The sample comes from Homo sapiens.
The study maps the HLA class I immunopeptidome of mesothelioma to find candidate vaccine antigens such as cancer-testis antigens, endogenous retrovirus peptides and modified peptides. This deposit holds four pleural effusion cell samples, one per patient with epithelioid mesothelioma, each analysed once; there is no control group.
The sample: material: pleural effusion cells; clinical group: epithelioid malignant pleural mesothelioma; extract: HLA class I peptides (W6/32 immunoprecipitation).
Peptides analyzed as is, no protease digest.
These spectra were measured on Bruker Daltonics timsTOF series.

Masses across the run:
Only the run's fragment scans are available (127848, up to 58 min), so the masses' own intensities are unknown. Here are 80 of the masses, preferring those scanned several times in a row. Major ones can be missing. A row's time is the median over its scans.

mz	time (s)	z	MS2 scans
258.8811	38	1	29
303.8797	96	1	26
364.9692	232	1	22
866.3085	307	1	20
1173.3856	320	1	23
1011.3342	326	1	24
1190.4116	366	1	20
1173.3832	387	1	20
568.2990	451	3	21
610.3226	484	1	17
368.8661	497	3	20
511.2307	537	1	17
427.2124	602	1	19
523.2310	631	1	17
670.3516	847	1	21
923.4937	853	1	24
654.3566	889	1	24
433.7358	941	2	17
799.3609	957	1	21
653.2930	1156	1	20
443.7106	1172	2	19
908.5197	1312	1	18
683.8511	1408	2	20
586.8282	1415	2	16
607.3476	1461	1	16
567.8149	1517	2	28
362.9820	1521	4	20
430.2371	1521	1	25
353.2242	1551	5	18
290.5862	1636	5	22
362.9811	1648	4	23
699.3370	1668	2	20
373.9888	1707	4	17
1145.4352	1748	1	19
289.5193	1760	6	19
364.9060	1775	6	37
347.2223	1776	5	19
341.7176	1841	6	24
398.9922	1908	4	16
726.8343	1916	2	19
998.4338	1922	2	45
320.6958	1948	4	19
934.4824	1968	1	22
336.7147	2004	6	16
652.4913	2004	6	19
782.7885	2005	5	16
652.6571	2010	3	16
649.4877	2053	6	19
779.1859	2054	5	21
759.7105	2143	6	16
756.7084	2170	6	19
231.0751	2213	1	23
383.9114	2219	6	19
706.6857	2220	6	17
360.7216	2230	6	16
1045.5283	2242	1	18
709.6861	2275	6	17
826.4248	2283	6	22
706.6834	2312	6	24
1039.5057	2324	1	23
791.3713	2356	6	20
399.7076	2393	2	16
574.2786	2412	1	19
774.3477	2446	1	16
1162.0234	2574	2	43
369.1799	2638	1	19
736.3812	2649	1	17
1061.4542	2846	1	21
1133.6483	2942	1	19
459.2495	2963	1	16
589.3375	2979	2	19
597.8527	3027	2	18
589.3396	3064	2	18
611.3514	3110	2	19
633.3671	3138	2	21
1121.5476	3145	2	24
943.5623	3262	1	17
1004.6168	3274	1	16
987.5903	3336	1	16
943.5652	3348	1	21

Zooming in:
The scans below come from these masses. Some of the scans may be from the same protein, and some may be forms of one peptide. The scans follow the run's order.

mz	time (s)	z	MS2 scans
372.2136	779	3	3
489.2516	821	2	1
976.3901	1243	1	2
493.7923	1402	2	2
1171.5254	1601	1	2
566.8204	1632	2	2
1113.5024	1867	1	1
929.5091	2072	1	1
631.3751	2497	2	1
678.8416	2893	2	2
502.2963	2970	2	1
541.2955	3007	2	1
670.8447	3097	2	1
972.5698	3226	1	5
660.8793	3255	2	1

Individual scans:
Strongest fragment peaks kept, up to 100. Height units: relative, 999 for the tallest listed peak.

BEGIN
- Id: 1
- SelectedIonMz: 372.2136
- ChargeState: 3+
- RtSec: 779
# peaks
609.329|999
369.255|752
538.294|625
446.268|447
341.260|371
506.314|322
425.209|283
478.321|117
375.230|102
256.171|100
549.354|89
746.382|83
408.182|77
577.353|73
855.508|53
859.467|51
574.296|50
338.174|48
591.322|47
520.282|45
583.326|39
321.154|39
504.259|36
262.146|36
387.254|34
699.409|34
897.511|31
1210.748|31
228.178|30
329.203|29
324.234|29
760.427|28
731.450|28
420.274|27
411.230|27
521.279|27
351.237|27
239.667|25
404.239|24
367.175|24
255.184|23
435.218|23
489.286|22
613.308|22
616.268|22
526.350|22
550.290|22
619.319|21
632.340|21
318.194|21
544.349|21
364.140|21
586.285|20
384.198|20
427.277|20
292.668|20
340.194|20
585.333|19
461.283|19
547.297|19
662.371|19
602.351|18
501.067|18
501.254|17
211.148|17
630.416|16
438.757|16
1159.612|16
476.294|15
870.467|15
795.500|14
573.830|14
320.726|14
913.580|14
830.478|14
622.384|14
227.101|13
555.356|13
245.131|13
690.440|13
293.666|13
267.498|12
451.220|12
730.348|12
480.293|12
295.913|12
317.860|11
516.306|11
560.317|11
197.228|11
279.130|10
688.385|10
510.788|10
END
Annotation:
m/z 338.17: y2 +RY
m/z 425.21: y3 +S
m/z 538.29: y4 +I
m/z 609.33: y5 +A
m/z 746.38: y6 +H
m/z 859.47: y7 +L
m/z 256.17: b2 +RV
m/z 369.26: b3 +L
m/z 506.31: b4 +H
m/z 577.35: b5 +A
m/z 690.44: b6 +I
m/z 321.15: y2-NH3
m/z 408.18: y3-NH3
m/z 520.28: y4-H2O
m/z 521.28: y4-NH3
m/z 591.32: y5-H2O
m/z 351.24: b3-H2O
m/z 489.29: b4-NH3
m/z 560.32: b5-NH3
m/z 760.43: b7-NH3
m/z 228.18: a2
m/z 341.26: a3
m/z 478.32: a4
m/z 549.35: a5
Likeliest peptide: RVLHAISRY 90%
From: E3 ubiquitin-protein ligase TRIP12 (TRIP12, Q14669)

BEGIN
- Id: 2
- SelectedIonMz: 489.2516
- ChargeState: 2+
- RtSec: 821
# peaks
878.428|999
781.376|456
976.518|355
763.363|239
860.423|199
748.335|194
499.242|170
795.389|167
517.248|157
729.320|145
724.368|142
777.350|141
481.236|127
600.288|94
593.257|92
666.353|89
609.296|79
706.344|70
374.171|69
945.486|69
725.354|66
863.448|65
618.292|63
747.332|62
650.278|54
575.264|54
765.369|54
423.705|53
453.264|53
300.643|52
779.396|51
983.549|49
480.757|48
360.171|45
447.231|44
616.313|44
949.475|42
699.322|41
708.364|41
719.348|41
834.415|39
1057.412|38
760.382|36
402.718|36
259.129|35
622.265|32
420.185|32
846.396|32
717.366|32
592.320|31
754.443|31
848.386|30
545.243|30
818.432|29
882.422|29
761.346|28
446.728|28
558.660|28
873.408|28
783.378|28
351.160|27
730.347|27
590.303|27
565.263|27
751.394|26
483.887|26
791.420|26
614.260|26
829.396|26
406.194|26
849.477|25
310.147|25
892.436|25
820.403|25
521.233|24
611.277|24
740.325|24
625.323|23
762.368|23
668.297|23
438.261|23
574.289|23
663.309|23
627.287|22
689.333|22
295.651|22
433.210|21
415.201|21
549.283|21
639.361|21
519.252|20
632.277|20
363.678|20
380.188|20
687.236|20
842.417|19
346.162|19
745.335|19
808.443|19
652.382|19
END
Annotation:
m/z 499.24: y4
m/z 627.29: y5 +Q
m/z 724.37: y6 +P
m/z 781.38: y7 +G
m/z 878.43: y8 +P
m/z 616.31: b6
m/z 717.37: b7 +T
m/z 846.40: b8 +E
m/z 423.71: b8++
m/z 481.24: y4-H2O
m/z 609.30: y5-H2O
m/z 706.34: y6-H2O
m/z 763.36: y7-H2O
m/z 860.42: y8-H2O
m/z 829.40: b8-NH3
m/z 415.20: b8-NH3++
m/z 480.76: p-NH3++
m/z 380.19: int. PGPQ
m/z 517.25: int. PGPQH
m/z 593.26: int. PQHTE
m/z 618.29: int. PGPQHT
Likeliest peptide: VPGPQHTEL 99%
From: StAR-related lipid transfer protein 8 (STARD8, Q92502)

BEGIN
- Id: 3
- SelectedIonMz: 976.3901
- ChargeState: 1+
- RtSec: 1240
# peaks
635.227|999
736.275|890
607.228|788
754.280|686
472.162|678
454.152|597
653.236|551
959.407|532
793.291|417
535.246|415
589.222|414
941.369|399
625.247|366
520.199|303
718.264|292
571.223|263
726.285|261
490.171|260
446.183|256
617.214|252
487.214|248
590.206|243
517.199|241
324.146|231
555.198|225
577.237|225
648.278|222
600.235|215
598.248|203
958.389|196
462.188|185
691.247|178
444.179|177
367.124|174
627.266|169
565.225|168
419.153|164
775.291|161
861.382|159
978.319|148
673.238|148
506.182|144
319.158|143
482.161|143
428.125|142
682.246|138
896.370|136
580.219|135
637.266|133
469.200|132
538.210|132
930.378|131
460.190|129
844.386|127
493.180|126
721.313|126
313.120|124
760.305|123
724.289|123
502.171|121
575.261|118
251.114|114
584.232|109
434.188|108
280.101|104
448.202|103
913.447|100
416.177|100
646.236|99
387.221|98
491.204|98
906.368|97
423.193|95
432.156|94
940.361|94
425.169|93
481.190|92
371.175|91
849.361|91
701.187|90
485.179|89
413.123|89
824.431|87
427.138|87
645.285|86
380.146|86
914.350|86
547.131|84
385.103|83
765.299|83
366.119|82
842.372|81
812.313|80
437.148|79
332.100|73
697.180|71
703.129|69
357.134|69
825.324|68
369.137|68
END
Annotation:
m/z 324.15: y3 +TGF
m/z 487.21: y4 +Y
m/z 645.29: y6 +GT
m/z 760.31: y7 +D
m/z 332.10: b3 +SED
m/z 490.17: b5 +GT
m/z 653.24: b6 +Y
m/z 754.28: b7 +T
m/z 469.20: y4-H2O
m/z 627.27: y6-H2O
m/z 472.16: b5-H2O
m/z 635.23: b6-H2O
m/z 736.28: b7-H2O
m/z 793.29: b8-H2O
m/z 625.25: a6
m/z 726.29: a7
Likeliest peptide: SEDGTYTGF 99%
From: Ras association domain-containing protein 5 (RASSF5, Q8WWW0)

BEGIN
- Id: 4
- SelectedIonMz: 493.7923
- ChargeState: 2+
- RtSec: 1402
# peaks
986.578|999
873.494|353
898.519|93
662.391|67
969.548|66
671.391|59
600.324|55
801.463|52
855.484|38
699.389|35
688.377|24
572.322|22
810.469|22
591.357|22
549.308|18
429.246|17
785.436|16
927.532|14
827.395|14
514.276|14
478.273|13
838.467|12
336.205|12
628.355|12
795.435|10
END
Annotation:
m/z 591.36: y5
m/z 662.39: y6 +A
m/z 600.32: b6
m/z 699.39: b7 +V
m/z 855.48: b8 +R
m/z 801.46: y7-NH3
m/z 898.52: y8-NH3
m/z 838.47: b8-NH3
m/z 572.32: a6
m/z 671.39: a7
m/z 986.58: p
Likeliest peptide: APRAFGVRL 99%
From: Rho GTPase-activating protein 23 (ARHGAP23, Q9P227)

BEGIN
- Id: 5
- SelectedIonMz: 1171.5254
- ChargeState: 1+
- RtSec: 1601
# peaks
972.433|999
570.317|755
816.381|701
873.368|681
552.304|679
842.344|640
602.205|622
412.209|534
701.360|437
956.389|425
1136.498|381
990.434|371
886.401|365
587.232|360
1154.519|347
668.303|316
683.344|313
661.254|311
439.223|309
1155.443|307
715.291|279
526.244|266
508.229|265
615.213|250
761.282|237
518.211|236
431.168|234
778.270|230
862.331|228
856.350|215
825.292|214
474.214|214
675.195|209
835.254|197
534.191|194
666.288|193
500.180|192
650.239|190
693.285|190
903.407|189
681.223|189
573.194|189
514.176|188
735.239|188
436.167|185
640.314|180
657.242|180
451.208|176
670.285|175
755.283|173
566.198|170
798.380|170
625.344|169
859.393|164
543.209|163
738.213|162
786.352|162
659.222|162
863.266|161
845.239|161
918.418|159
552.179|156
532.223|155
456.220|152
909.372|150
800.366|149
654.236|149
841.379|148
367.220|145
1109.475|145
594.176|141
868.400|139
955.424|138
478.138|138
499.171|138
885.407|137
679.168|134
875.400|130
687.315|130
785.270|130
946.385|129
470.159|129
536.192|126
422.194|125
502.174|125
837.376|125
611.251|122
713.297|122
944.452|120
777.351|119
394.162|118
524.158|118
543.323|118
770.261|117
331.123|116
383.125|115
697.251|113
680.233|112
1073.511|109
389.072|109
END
Annotation:
m/z 602.21: y5
m/z 715.29: y6 +I
m/z 873.37: y8 +GT
m/z 972.43: y9 +V
m/z 570.32: b6
m/z 701.36: b7 +M
m/z 816.38: b8 +D
m/z 903.41: b9 +S
m/z 990.43: b10 +S
m/z 439.22: b5-H2O
m/z 552.30: b6-H2O
m/z 683.34: b7-H2O
m/z 798.38: b8-H2O
m/z 885.41: b9-H2O
m/z 886.40: b9-NH3
m/z 1154.52: p-NH3
Likeliest peptide: AQVGTIMDSSY 99%
From: BMP-2-inducible protein kinase (BMP2K, Q9NSY1)

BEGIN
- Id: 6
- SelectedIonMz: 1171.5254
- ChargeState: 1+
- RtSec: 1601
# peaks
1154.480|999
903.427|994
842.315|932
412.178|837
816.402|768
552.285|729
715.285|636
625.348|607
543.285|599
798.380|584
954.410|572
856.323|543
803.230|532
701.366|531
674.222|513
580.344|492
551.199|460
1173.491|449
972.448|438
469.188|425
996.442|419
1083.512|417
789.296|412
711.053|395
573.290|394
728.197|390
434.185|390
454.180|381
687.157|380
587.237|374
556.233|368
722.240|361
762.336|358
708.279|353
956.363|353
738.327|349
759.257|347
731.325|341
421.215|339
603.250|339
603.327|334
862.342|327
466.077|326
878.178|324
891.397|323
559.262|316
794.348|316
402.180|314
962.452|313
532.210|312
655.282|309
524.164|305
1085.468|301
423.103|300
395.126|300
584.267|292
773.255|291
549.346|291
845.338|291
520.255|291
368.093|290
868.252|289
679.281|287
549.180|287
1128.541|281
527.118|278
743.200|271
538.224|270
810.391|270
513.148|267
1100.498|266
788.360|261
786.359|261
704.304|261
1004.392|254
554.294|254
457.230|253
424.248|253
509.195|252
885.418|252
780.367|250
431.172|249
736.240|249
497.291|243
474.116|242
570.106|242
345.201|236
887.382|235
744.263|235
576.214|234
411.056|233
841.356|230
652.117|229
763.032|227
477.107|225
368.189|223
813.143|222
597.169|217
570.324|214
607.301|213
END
Same precursor as scan 5 and at about the same time. Recurring here: that scan's b6, b7, b9, y6 and y9.
Annotation:
m/z 715.29: y6
m/z 972.45: y9 +VGT
m/z 1100.50: y10 +Q
m/z 457.23: b5
m/z 570.32: b6 +I
m/z 701.37: b7 +M
m/z 816.40: b8 +D
m/z 903.43: b9 +S
m/z 954.41: y9-H2O
m/z 798.38: b8-H2O
m/z 885.42: b9-H2O
m/z 1154.48: p-NH3
Likeliest peptide: AQVGTIMDSSY 99%
From: BMP-2-inducible protein kinase (BMP2K, Q9NSY1)

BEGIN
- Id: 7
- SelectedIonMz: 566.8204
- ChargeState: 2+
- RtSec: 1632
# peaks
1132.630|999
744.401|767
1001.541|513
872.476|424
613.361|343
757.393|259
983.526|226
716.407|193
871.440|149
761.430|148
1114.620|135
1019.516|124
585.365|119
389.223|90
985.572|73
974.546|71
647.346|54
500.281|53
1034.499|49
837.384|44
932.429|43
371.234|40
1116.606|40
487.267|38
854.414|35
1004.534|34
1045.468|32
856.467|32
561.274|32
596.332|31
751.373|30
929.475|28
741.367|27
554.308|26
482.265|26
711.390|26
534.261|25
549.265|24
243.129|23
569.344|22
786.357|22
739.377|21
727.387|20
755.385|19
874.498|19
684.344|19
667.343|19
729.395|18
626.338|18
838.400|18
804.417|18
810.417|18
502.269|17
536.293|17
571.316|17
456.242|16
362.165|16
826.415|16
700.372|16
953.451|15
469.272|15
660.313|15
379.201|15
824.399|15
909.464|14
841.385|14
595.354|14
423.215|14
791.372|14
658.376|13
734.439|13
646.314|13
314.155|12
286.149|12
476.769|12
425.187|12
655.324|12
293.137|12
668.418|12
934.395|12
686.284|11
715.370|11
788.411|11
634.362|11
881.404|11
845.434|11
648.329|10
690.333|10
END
Annotation:
m/z 286.15: b2 +RE
m/z 500.28: b4 +IT
m/z 613.36: b5 +I
m/z 744.40: b6 +M
m/z 1001.54: b8 +KE
m/z 243.13: y2-H2O
m/z 502.27: y4-H2O
m/z 716.41: y6-H2O
m/z 482.27: b4-H2O
m/z 595.35: b5-H2O
m/z 596.33: b5-NH3
m/z 727.39: b6-NH3
m/z 983.53: b8-H2O
m/z 371.23: a3
m/z 585.37: a5
m/z 1132.63: p
Likeliest peptide: REITIMKEL 99%
From: BMP-2-inducible protein kinase (BMP2K, Q9NSY1)

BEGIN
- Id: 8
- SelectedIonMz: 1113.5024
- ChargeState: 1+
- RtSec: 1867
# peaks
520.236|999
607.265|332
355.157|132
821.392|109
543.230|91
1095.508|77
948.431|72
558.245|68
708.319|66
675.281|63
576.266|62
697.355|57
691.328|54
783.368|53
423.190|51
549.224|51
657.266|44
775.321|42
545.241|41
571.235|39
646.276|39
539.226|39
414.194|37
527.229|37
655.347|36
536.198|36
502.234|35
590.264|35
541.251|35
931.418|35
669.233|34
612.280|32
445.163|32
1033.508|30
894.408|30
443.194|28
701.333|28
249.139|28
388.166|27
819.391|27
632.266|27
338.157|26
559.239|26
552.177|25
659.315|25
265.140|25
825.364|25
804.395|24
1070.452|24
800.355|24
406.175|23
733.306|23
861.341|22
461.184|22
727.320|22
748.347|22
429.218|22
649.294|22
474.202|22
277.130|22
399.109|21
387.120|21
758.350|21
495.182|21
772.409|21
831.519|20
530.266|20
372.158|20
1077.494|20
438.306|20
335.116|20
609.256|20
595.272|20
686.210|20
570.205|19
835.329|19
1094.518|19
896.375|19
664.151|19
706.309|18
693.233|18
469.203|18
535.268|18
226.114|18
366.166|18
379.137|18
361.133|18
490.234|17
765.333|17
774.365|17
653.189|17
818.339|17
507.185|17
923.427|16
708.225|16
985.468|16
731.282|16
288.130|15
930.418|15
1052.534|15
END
Annotation:
m/z 423.19: y3 +QEF
m/z 520.24: y4 +P
m/z 607.27: y5 +S
m/z 708.32: y6 +T
m/z 821.39: y7 +L
m/z 691.33: b6
m/z 819.39: b7 +Q
m/z 948.43: b8 +E
m/z 502.23: y4-H2O
m/z 590.26: y5-NH3
m/z 804.40: y7-NH3
m/z 576.27: b5-H2O
m/z 930.42: b8-H2O
m/z 931.42: b8-NH3
m/z 1095.51: p-H2O
m/z 226.11: int. PQ
m/z 355.16: int. PQE
m/z 414.19: int. TSPQ
Likeliest peptide: EYLTSPQEF 99%
From: BMP-2-inducible protein kinase (BMP2K, Q9NSY1)

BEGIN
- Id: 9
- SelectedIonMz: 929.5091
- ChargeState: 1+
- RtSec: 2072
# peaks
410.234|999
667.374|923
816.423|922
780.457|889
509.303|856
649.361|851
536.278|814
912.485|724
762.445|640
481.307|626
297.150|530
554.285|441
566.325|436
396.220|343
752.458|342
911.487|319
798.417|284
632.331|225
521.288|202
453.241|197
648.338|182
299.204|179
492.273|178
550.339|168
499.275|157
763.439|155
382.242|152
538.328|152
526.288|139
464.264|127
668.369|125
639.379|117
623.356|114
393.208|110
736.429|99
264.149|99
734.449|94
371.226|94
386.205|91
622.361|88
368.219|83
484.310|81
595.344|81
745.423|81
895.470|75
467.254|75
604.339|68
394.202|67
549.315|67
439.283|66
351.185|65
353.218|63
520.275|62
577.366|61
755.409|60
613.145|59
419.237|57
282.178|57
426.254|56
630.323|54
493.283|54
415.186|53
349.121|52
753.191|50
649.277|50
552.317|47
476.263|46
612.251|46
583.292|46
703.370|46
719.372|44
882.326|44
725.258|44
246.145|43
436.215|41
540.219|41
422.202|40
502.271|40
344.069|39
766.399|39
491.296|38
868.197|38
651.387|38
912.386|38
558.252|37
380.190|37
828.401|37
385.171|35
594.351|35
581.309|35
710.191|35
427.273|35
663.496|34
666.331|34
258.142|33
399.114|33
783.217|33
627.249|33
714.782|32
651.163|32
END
Annotation:
m/z 520.28: y5
m/z 648.34: y6 +Q
m/z 719.37: y7 +A
m/z 816.42: y8 +P
m/z 282.18: b3 +LPA
m/z 410.23: b4 +Q
m/z 509.30: b5 +V
m/z 566.33: b6 +G
m/z 667.37: b7 +T
m/z 780.46: b8 +I
m/z 502.27: y5-H2O
m/z 630.32: y6-H2O
m/z 798.42: y8-H2O
m/z 393.21: b4-NH3
m/z 491.30: b5-H2O
m/z 492.27: b5-NH3
m/z 649.36: b7-H2O
m/z 762.45: b8-H2O
m/z 763.44: b8-NH3
m/z 382.24: a4
m/z 481.31: a5
m/z 538.33: a6
m/z 639.38: a7
m/z 752.46: a8
m/z 911.49: p-H2O
m/z 912.49: p-NH3
m/z 258.14: int. VGT
m/z 297.15: int. PAQ
m/z 371.23: int. VGTI
m/z 386.21: int. QVGT
m/z 396.22: int. PAQV
m/z 453.24: int. PAQVG
m/z 554.29: int. PAQVGT
m/z 493.28: b5-NH3 isotope
m/z 668.37: b7 isotope
Likeliest peptide: LPAQVGTIM 99%
From: BMP-2-inducible protein kinase (BMP2K, Q9NSY1)

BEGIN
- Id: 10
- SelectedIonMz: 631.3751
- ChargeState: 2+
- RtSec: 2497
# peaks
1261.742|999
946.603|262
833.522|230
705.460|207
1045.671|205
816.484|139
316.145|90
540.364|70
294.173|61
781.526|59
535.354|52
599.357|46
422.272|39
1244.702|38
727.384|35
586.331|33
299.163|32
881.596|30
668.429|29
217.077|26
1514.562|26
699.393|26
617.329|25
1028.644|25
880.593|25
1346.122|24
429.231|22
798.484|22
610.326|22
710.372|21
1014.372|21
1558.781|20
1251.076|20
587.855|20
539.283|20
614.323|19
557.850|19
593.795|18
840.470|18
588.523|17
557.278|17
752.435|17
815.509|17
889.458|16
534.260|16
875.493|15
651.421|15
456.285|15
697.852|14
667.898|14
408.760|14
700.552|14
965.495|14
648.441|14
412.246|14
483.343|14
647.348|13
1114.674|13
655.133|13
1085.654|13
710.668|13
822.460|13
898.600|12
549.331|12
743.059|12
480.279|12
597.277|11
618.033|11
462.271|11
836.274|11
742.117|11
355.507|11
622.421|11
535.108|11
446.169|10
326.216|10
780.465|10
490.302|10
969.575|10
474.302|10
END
Annotation:
m/z 294.17: y2 +KF
m/z 422.27: y3 +K
m/z 535.35: y4 +L
m/z 648.44: y5 +L
m/z 705.46: y6 +G
m/z 833.52: y7 +Q
m/z 946.60: y8 +I
m/z 1045.67: y9 +V
m/z 587.86: y10++ +E
m/z 217.08: b2 +SE
m/z 316.15: b3 +V
m/z 429.23: b4 +I
m/z 557.28: b5 +Q
m/z 614.32: b6 +G
m/z 727.38: b7 +L
m/z 840.47: b8 +L
m/z 816.48: y7-NH3
m/z 408.76: y7-NH3++
m/z 1028.64: y9-NH3
m/z 539.28: b5-H2O
m/z 597.28: b6-NH3
m/z 710.37: b7-NH3
m/z 822.46: b8-H2O
m/z 699.39: a7
m/z 1261.74: p
m/z 299.16: int. IQG
m/z 412.25: int. IQGL
Likeliest peptide: SEVIQGLLKKF 99%
From: Ras association domain-containing protein 5 (RASSF5, Q8WWW0)

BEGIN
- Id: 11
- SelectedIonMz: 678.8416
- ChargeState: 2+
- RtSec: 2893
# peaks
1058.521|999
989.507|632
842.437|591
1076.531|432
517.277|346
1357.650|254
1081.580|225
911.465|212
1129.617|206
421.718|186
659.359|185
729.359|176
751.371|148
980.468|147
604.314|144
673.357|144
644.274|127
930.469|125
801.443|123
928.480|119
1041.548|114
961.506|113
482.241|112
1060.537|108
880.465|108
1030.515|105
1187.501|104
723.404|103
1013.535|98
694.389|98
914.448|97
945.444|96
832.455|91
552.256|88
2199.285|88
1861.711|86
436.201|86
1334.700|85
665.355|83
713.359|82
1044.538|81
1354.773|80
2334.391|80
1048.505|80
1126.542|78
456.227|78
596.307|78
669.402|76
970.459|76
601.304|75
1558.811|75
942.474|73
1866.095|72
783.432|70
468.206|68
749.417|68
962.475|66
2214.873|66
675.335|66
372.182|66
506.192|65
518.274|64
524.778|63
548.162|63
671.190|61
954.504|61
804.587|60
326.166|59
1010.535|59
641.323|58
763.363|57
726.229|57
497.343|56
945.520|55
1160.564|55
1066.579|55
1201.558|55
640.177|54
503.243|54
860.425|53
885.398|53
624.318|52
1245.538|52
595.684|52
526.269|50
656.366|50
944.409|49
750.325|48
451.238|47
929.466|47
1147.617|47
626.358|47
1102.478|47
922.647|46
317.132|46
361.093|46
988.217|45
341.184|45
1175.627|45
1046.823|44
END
Annotation:
m/z 1081.58: y9
m/z 517.28: b4
m/z 729.36: b6 +PD
m/z 842.44: b7 +I
m/z 421.72: b7++
m/z 989.51: b8 +F
m/z 1076.53: b9 +S
m/z 1175.63: b10 +V
m/z 596.31: b5-H2O
m/z 665.36: b6-CH4SO
m/z 1058.52: b9-H2O
m/z 961.51: a8
m/z 1147.62: a10
m/z 326.17: int. LPD
m/z 518.27: b4 isotope
Likeliest peptide: M(ox)QKLPDIFSVY 99%
From: E3 ubiquitin-protein ligase TRIP12 (TRIP12, Q14669)

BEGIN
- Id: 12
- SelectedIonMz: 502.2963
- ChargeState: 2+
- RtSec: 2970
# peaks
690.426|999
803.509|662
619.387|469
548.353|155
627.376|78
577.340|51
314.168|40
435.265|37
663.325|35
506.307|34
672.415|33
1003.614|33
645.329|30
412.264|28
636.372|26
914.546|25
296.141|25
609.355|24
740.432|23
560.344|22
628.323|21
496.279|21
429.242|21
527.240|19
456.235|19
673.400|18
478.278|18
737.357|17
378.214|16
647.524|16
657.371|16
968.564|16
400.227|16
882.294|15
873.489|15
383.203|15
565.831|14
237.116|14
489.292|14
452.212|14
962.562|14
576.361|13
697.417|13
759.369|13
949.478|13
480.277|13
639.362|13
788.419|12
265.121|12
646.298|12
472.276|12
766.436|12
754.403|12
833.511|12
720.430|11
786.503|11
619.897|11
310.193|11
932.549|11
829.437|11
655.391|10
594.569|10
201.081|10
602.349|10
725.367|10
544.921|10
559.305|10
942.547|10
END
Annotation:
m/z 435.27: y3 +RFL
m/z 548.35: y4 +L
m/z 619.39: y5 +A
m/z 310.19: y5++
m/z 690.43: y6 +A
m/z 803.51: y7 +I
m/z 932.55: y8 +E
m/z 201.08: b2 +AE
m/z 314.17: b3 +I
m/z 456.24: b5 +AA
m/z 602.35: y5-NH3
m/z 673.40: y6-NH3
m/z 914.55: y8-H2O
m/z 412.26: int. AALR
Likeliest peptide: AEIAALRFL 99%
From: Vacuolar protein sorting-associated protein 33A (VPS33A, Q96AX1)

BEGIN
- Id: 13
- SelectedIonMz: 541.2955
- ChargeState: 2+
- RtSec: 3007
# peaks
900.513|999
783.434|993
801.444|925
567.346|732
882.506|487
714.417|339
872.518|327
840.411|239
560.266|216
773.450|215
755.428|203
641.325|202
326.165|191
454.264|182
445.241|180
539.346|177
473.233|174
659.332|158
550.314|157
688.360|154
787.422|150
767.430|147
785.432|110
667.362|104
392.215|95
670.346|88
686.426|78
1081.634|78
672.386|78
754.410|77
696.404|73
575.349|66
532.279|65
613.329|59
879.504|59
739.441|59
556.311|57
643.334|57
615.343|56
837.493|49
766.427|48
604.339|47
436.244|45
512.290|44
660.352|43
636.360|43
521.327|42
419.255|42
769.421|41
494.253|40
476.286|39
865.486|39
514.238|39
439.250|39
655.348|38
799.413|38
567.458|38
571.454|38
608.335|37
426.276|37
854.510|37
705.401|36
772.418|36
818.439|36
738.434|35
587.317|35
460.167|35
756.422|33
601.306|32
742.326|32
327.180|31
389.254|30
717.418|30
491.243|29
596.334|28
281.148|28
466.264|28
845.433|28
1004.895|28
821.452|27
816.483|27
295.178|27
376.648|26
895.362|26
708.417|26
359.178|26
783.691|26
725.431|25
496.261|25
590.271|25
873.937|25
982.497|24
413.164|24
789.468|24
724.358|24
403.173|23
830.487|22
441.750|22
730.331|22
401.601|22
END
Against scan 11, the neutral mass is about 275.09 Da lighter. Shifted by that mass: that scan's b6 to 454.26 (b4 here), b7 to 567.35 (b5 here), b8 to 714.42 (b6 here), b9 to 801.44 (b7 here).
Annotation:
m/z 281.15: y2 +VY
m/z 840.41: y7
m/z 454.26: b4
m/z 567.35: b5 +I
m/z 714.42: b6 +F
m/z 801.44: b7 +S
m/z 900.51: b8 +V
m/z 550.31: b5-NH3
m/z 696.40: b6-H2O
m/z 783.43: b7-H2O
m/z 882.51: b8-H2O
m/z 441.75: b8-H2O++
m/z 539.35: a5
m/z 686.43: a6
m/z 773.45: a7
m/z 872.52: a8
m/z 326.17: int. LPD
m/z 439.25: int. LPDI
m/z 473.23: int. PDIF
m/z 560.27: int. PDIFS
m/z 659.33: int. PDIFSV
Likeliest peptide: KLPDIFSVY 99%
From: E3 ubiquitin-protein ligase TRIP12 (TRIP12, Q14669)

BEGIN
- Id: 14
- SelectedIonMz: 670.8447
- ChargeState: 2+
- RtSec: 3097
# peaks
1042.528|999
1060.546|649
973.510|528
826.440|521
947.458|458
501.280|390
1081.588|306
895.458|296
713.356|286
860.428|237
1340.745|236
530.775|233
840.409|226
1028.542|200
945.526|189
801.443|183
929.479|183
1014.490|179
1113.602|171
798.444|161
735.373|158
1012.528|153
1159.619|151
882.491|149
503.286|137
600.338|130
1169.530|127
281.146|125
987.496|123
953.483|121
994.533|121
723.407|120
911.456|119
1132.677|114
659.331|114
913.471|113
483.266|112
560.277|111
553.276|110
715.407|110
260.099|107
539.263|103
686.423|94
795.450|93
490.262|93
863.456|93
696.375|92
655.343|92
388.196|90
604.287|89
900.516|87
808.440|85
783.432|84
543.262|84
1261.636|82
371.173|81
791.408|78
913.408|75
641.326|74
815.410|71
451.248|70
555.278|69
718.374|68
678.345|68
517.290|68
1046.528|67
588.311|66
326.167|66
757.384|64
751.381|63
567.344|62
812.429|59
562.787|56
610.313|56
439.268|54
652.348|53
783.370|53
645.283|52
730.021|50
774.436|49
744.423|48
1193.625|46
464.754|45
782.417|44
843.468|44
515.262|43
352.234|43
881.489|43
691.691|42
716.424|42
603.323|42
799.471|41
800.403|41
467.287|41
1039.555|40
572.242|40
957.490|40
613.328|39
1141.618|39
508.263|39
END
Compared with scan 11, this peptide measures about 15.99 Da lighter. Shared peaks include scan 11's y9. Moved by the same mass: that scan's b4 to 501.28, b6 to 713.36, b7 to 826.44, b8 to 973.51, b9 to 1060.55.
Annotation:
m/z 281.15: y2 +VY
m/z 840.41: y7
m/z 953.48: y8 +L
m/z 1081.59: y9 +K
m/z 260.10: b2 +MQ
m/z 388.20: b3 +K
m/z 501.28: b4 +L
m/z 713.36: b6 +PD
m/z 826.44: b7 +I
m/z 973.51: b8 +F
m/z 1060.55: b9 +S
m/z 530.78: b9++
m/z 1159.62: b10 +V
m/z 610.31: y5-H2O
m/z 371.17: b3-NH3
m/z 483.27: b4-H2O
m/z 808.44: b7-H2O
m/z 1042.53: b9-H2O
m/z 1141.62: b10-H2O
m/z 798.44: a7
m/z 945.53: a8
m/z 326.17: int. LPD
m/z 467.29: int. QKLP
m/z 659.33: int. PDIFSV
Likeliest peptide: MQKLPDIFSVY 99%
From: E3 ubiquitin-protein ligase TRIP12 (TRIP12, Q14669)

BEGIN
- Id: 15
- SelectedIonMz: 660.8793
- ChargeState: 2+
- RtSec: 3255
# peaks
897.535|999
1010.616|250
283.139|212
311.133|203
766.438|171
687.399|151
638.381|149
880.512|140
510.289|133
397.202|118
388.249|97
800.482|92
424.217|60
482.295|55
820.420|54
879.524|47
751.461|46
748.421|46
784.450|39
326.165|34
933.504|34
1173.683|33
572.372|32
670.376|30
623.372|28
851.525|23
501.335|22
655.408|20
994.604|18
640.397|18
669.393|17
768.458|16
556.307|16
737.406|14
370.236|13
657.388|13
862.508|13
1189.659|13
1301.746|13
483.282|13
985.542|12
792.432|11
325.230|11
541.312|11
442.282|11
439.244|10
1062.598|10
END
Annotation:
m/z 388.25: y3 +KQL
m/z 501.34: y4 +I
m/z 572.37: y5 +A
m/z 687.40: y6 +D
m/z 800.48: y7 +L
m/z 897.54: y8 +P
m/z 1010.62: y9 +L
m/z 1173.68: y10 +Y
m/z 311.13: b2 +FY
m/z 424.22: b3 +L
m/z 820.42: b7
m/z 933.50: b8 +I
m/z 1189.66: b10 +KQ
m/z 370.24: y3-H2O
m/z 669.39: y6-H2O
m/z 670.38: y6-NH3
m/z 879.52: y8-H2O
m/z 880.51: y8-NH3
m/z 283.14: a2
m/z 792.43: a7
m/z 326.17: int. PLD
m/z 397.20: int. PLDA
m/z 510.29: int. PLDAI
m/z 638.38: int. PLDAIK
Likeliest peptide: FYLPLDAIKQL 99%
From: Ras association domain-containing protein 5 (RASSF5, Q8WWW0)

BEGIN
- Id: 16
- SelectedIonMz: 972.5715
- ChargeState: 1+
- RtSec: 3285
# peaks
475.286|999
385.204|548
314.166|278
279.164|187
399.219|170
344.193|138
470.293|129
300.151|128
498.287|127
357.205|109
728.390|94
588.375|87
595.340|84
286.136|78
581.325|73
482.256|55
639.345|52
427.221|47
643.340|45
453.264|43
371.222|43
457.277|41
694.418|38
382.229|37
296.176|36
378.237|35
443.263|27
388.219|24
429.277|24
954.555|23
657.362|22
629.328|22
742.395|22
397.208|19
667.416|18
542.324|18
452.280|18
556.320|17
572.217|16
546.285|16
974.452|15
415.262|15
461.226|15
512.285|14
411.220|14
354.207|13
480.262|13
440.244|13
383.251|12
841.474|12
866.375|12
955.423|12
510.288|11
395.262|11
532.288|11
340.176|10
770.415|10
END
Annotation:
m/z 279.16: y2 +FL
m/z 378.24: y3 +V
m/z 475.29: y4 +P
m/z 588.38: y5 +I
m/z 314.17: b3 +VVD
m/z 385.20: b4 +A
m/z 498.29: b5 +I
m/z 595.34: b6 +P
m/z 694.42: b7 +V
m/z 841.47: b8 +F
m/z 457.28: y4-H2O
m/z 357.21: a4
m/z 470.29: a5
m/z 954.56: p-H2O
m/z 286.14: int. VDA
m/z 300.15: int. DAI
m/z 344.19: int. PVF
m/z 397.21: int. DAIP
m/z 399.22: int. VDAI
Likeliest peptide: VVDAIPVFL 99%
From: E3 ubiquitin-protein ligase TRIP12 (TRIP12, Q14669)

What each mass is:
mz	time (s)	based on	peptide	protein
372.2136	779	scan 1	RVLHAISRY	TRIP12
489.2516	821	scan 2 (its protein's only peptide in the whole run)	VPGPQHTEL	STARD8 (rests on one peptide)
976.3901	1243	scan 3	SEDGTYTGF	RASSF5
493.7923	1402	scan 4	APRAFGVRL	ARHGAP23
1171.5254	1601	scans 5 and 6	AQVGTIMDSSY	BMP2K
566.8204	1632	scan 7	REITIMKEL	BMP2K
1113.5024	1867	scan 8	EYLTSPQEF	BMP2K
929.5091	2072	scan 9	LPAQVGTIM	BMP2K
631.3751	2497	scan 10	SEVIQGLLKKF	RASSF5
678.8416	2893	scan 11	M(ox)QKLPDIFSVY	TRIP12
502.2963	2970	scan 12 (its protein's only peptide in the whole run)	AEIAALRFL	VPS33A (rests on one peptide)
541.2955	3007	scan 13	KLPDIFSVY	TRIP12
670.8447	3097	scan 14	MQKLPDIFSVY	TRIP12
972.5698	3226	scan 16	VVDAIPVFL	TRIP12
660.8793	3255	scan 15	FYLPLDAIKQL	RASSF5

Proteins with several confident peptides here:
- Scans 1, 11, 13, 14 and 16: 4 peptides of E3 ubiquitin-protein ligase TRIP12 (TRIP12, Q14669). These scans cover residues 519-527, 910-920 and 1476-1484 of its 1992 residues.
- Scans 3, 10 and 15: 3 peptides of Ras association domain-containing protein 5 (RASSF5, Q8WWW0). These scans cover residues 231-239, 280-290 and 299-309 of its 418 residues.
- Scans 5, 6, 7, 8 and 9: 4 peptides of BMP-2-inducible protein kinase (BMP2K, Q9NSY1). These scans cover residues 94-102, 563-571 and 582-594 of its 1161 residues.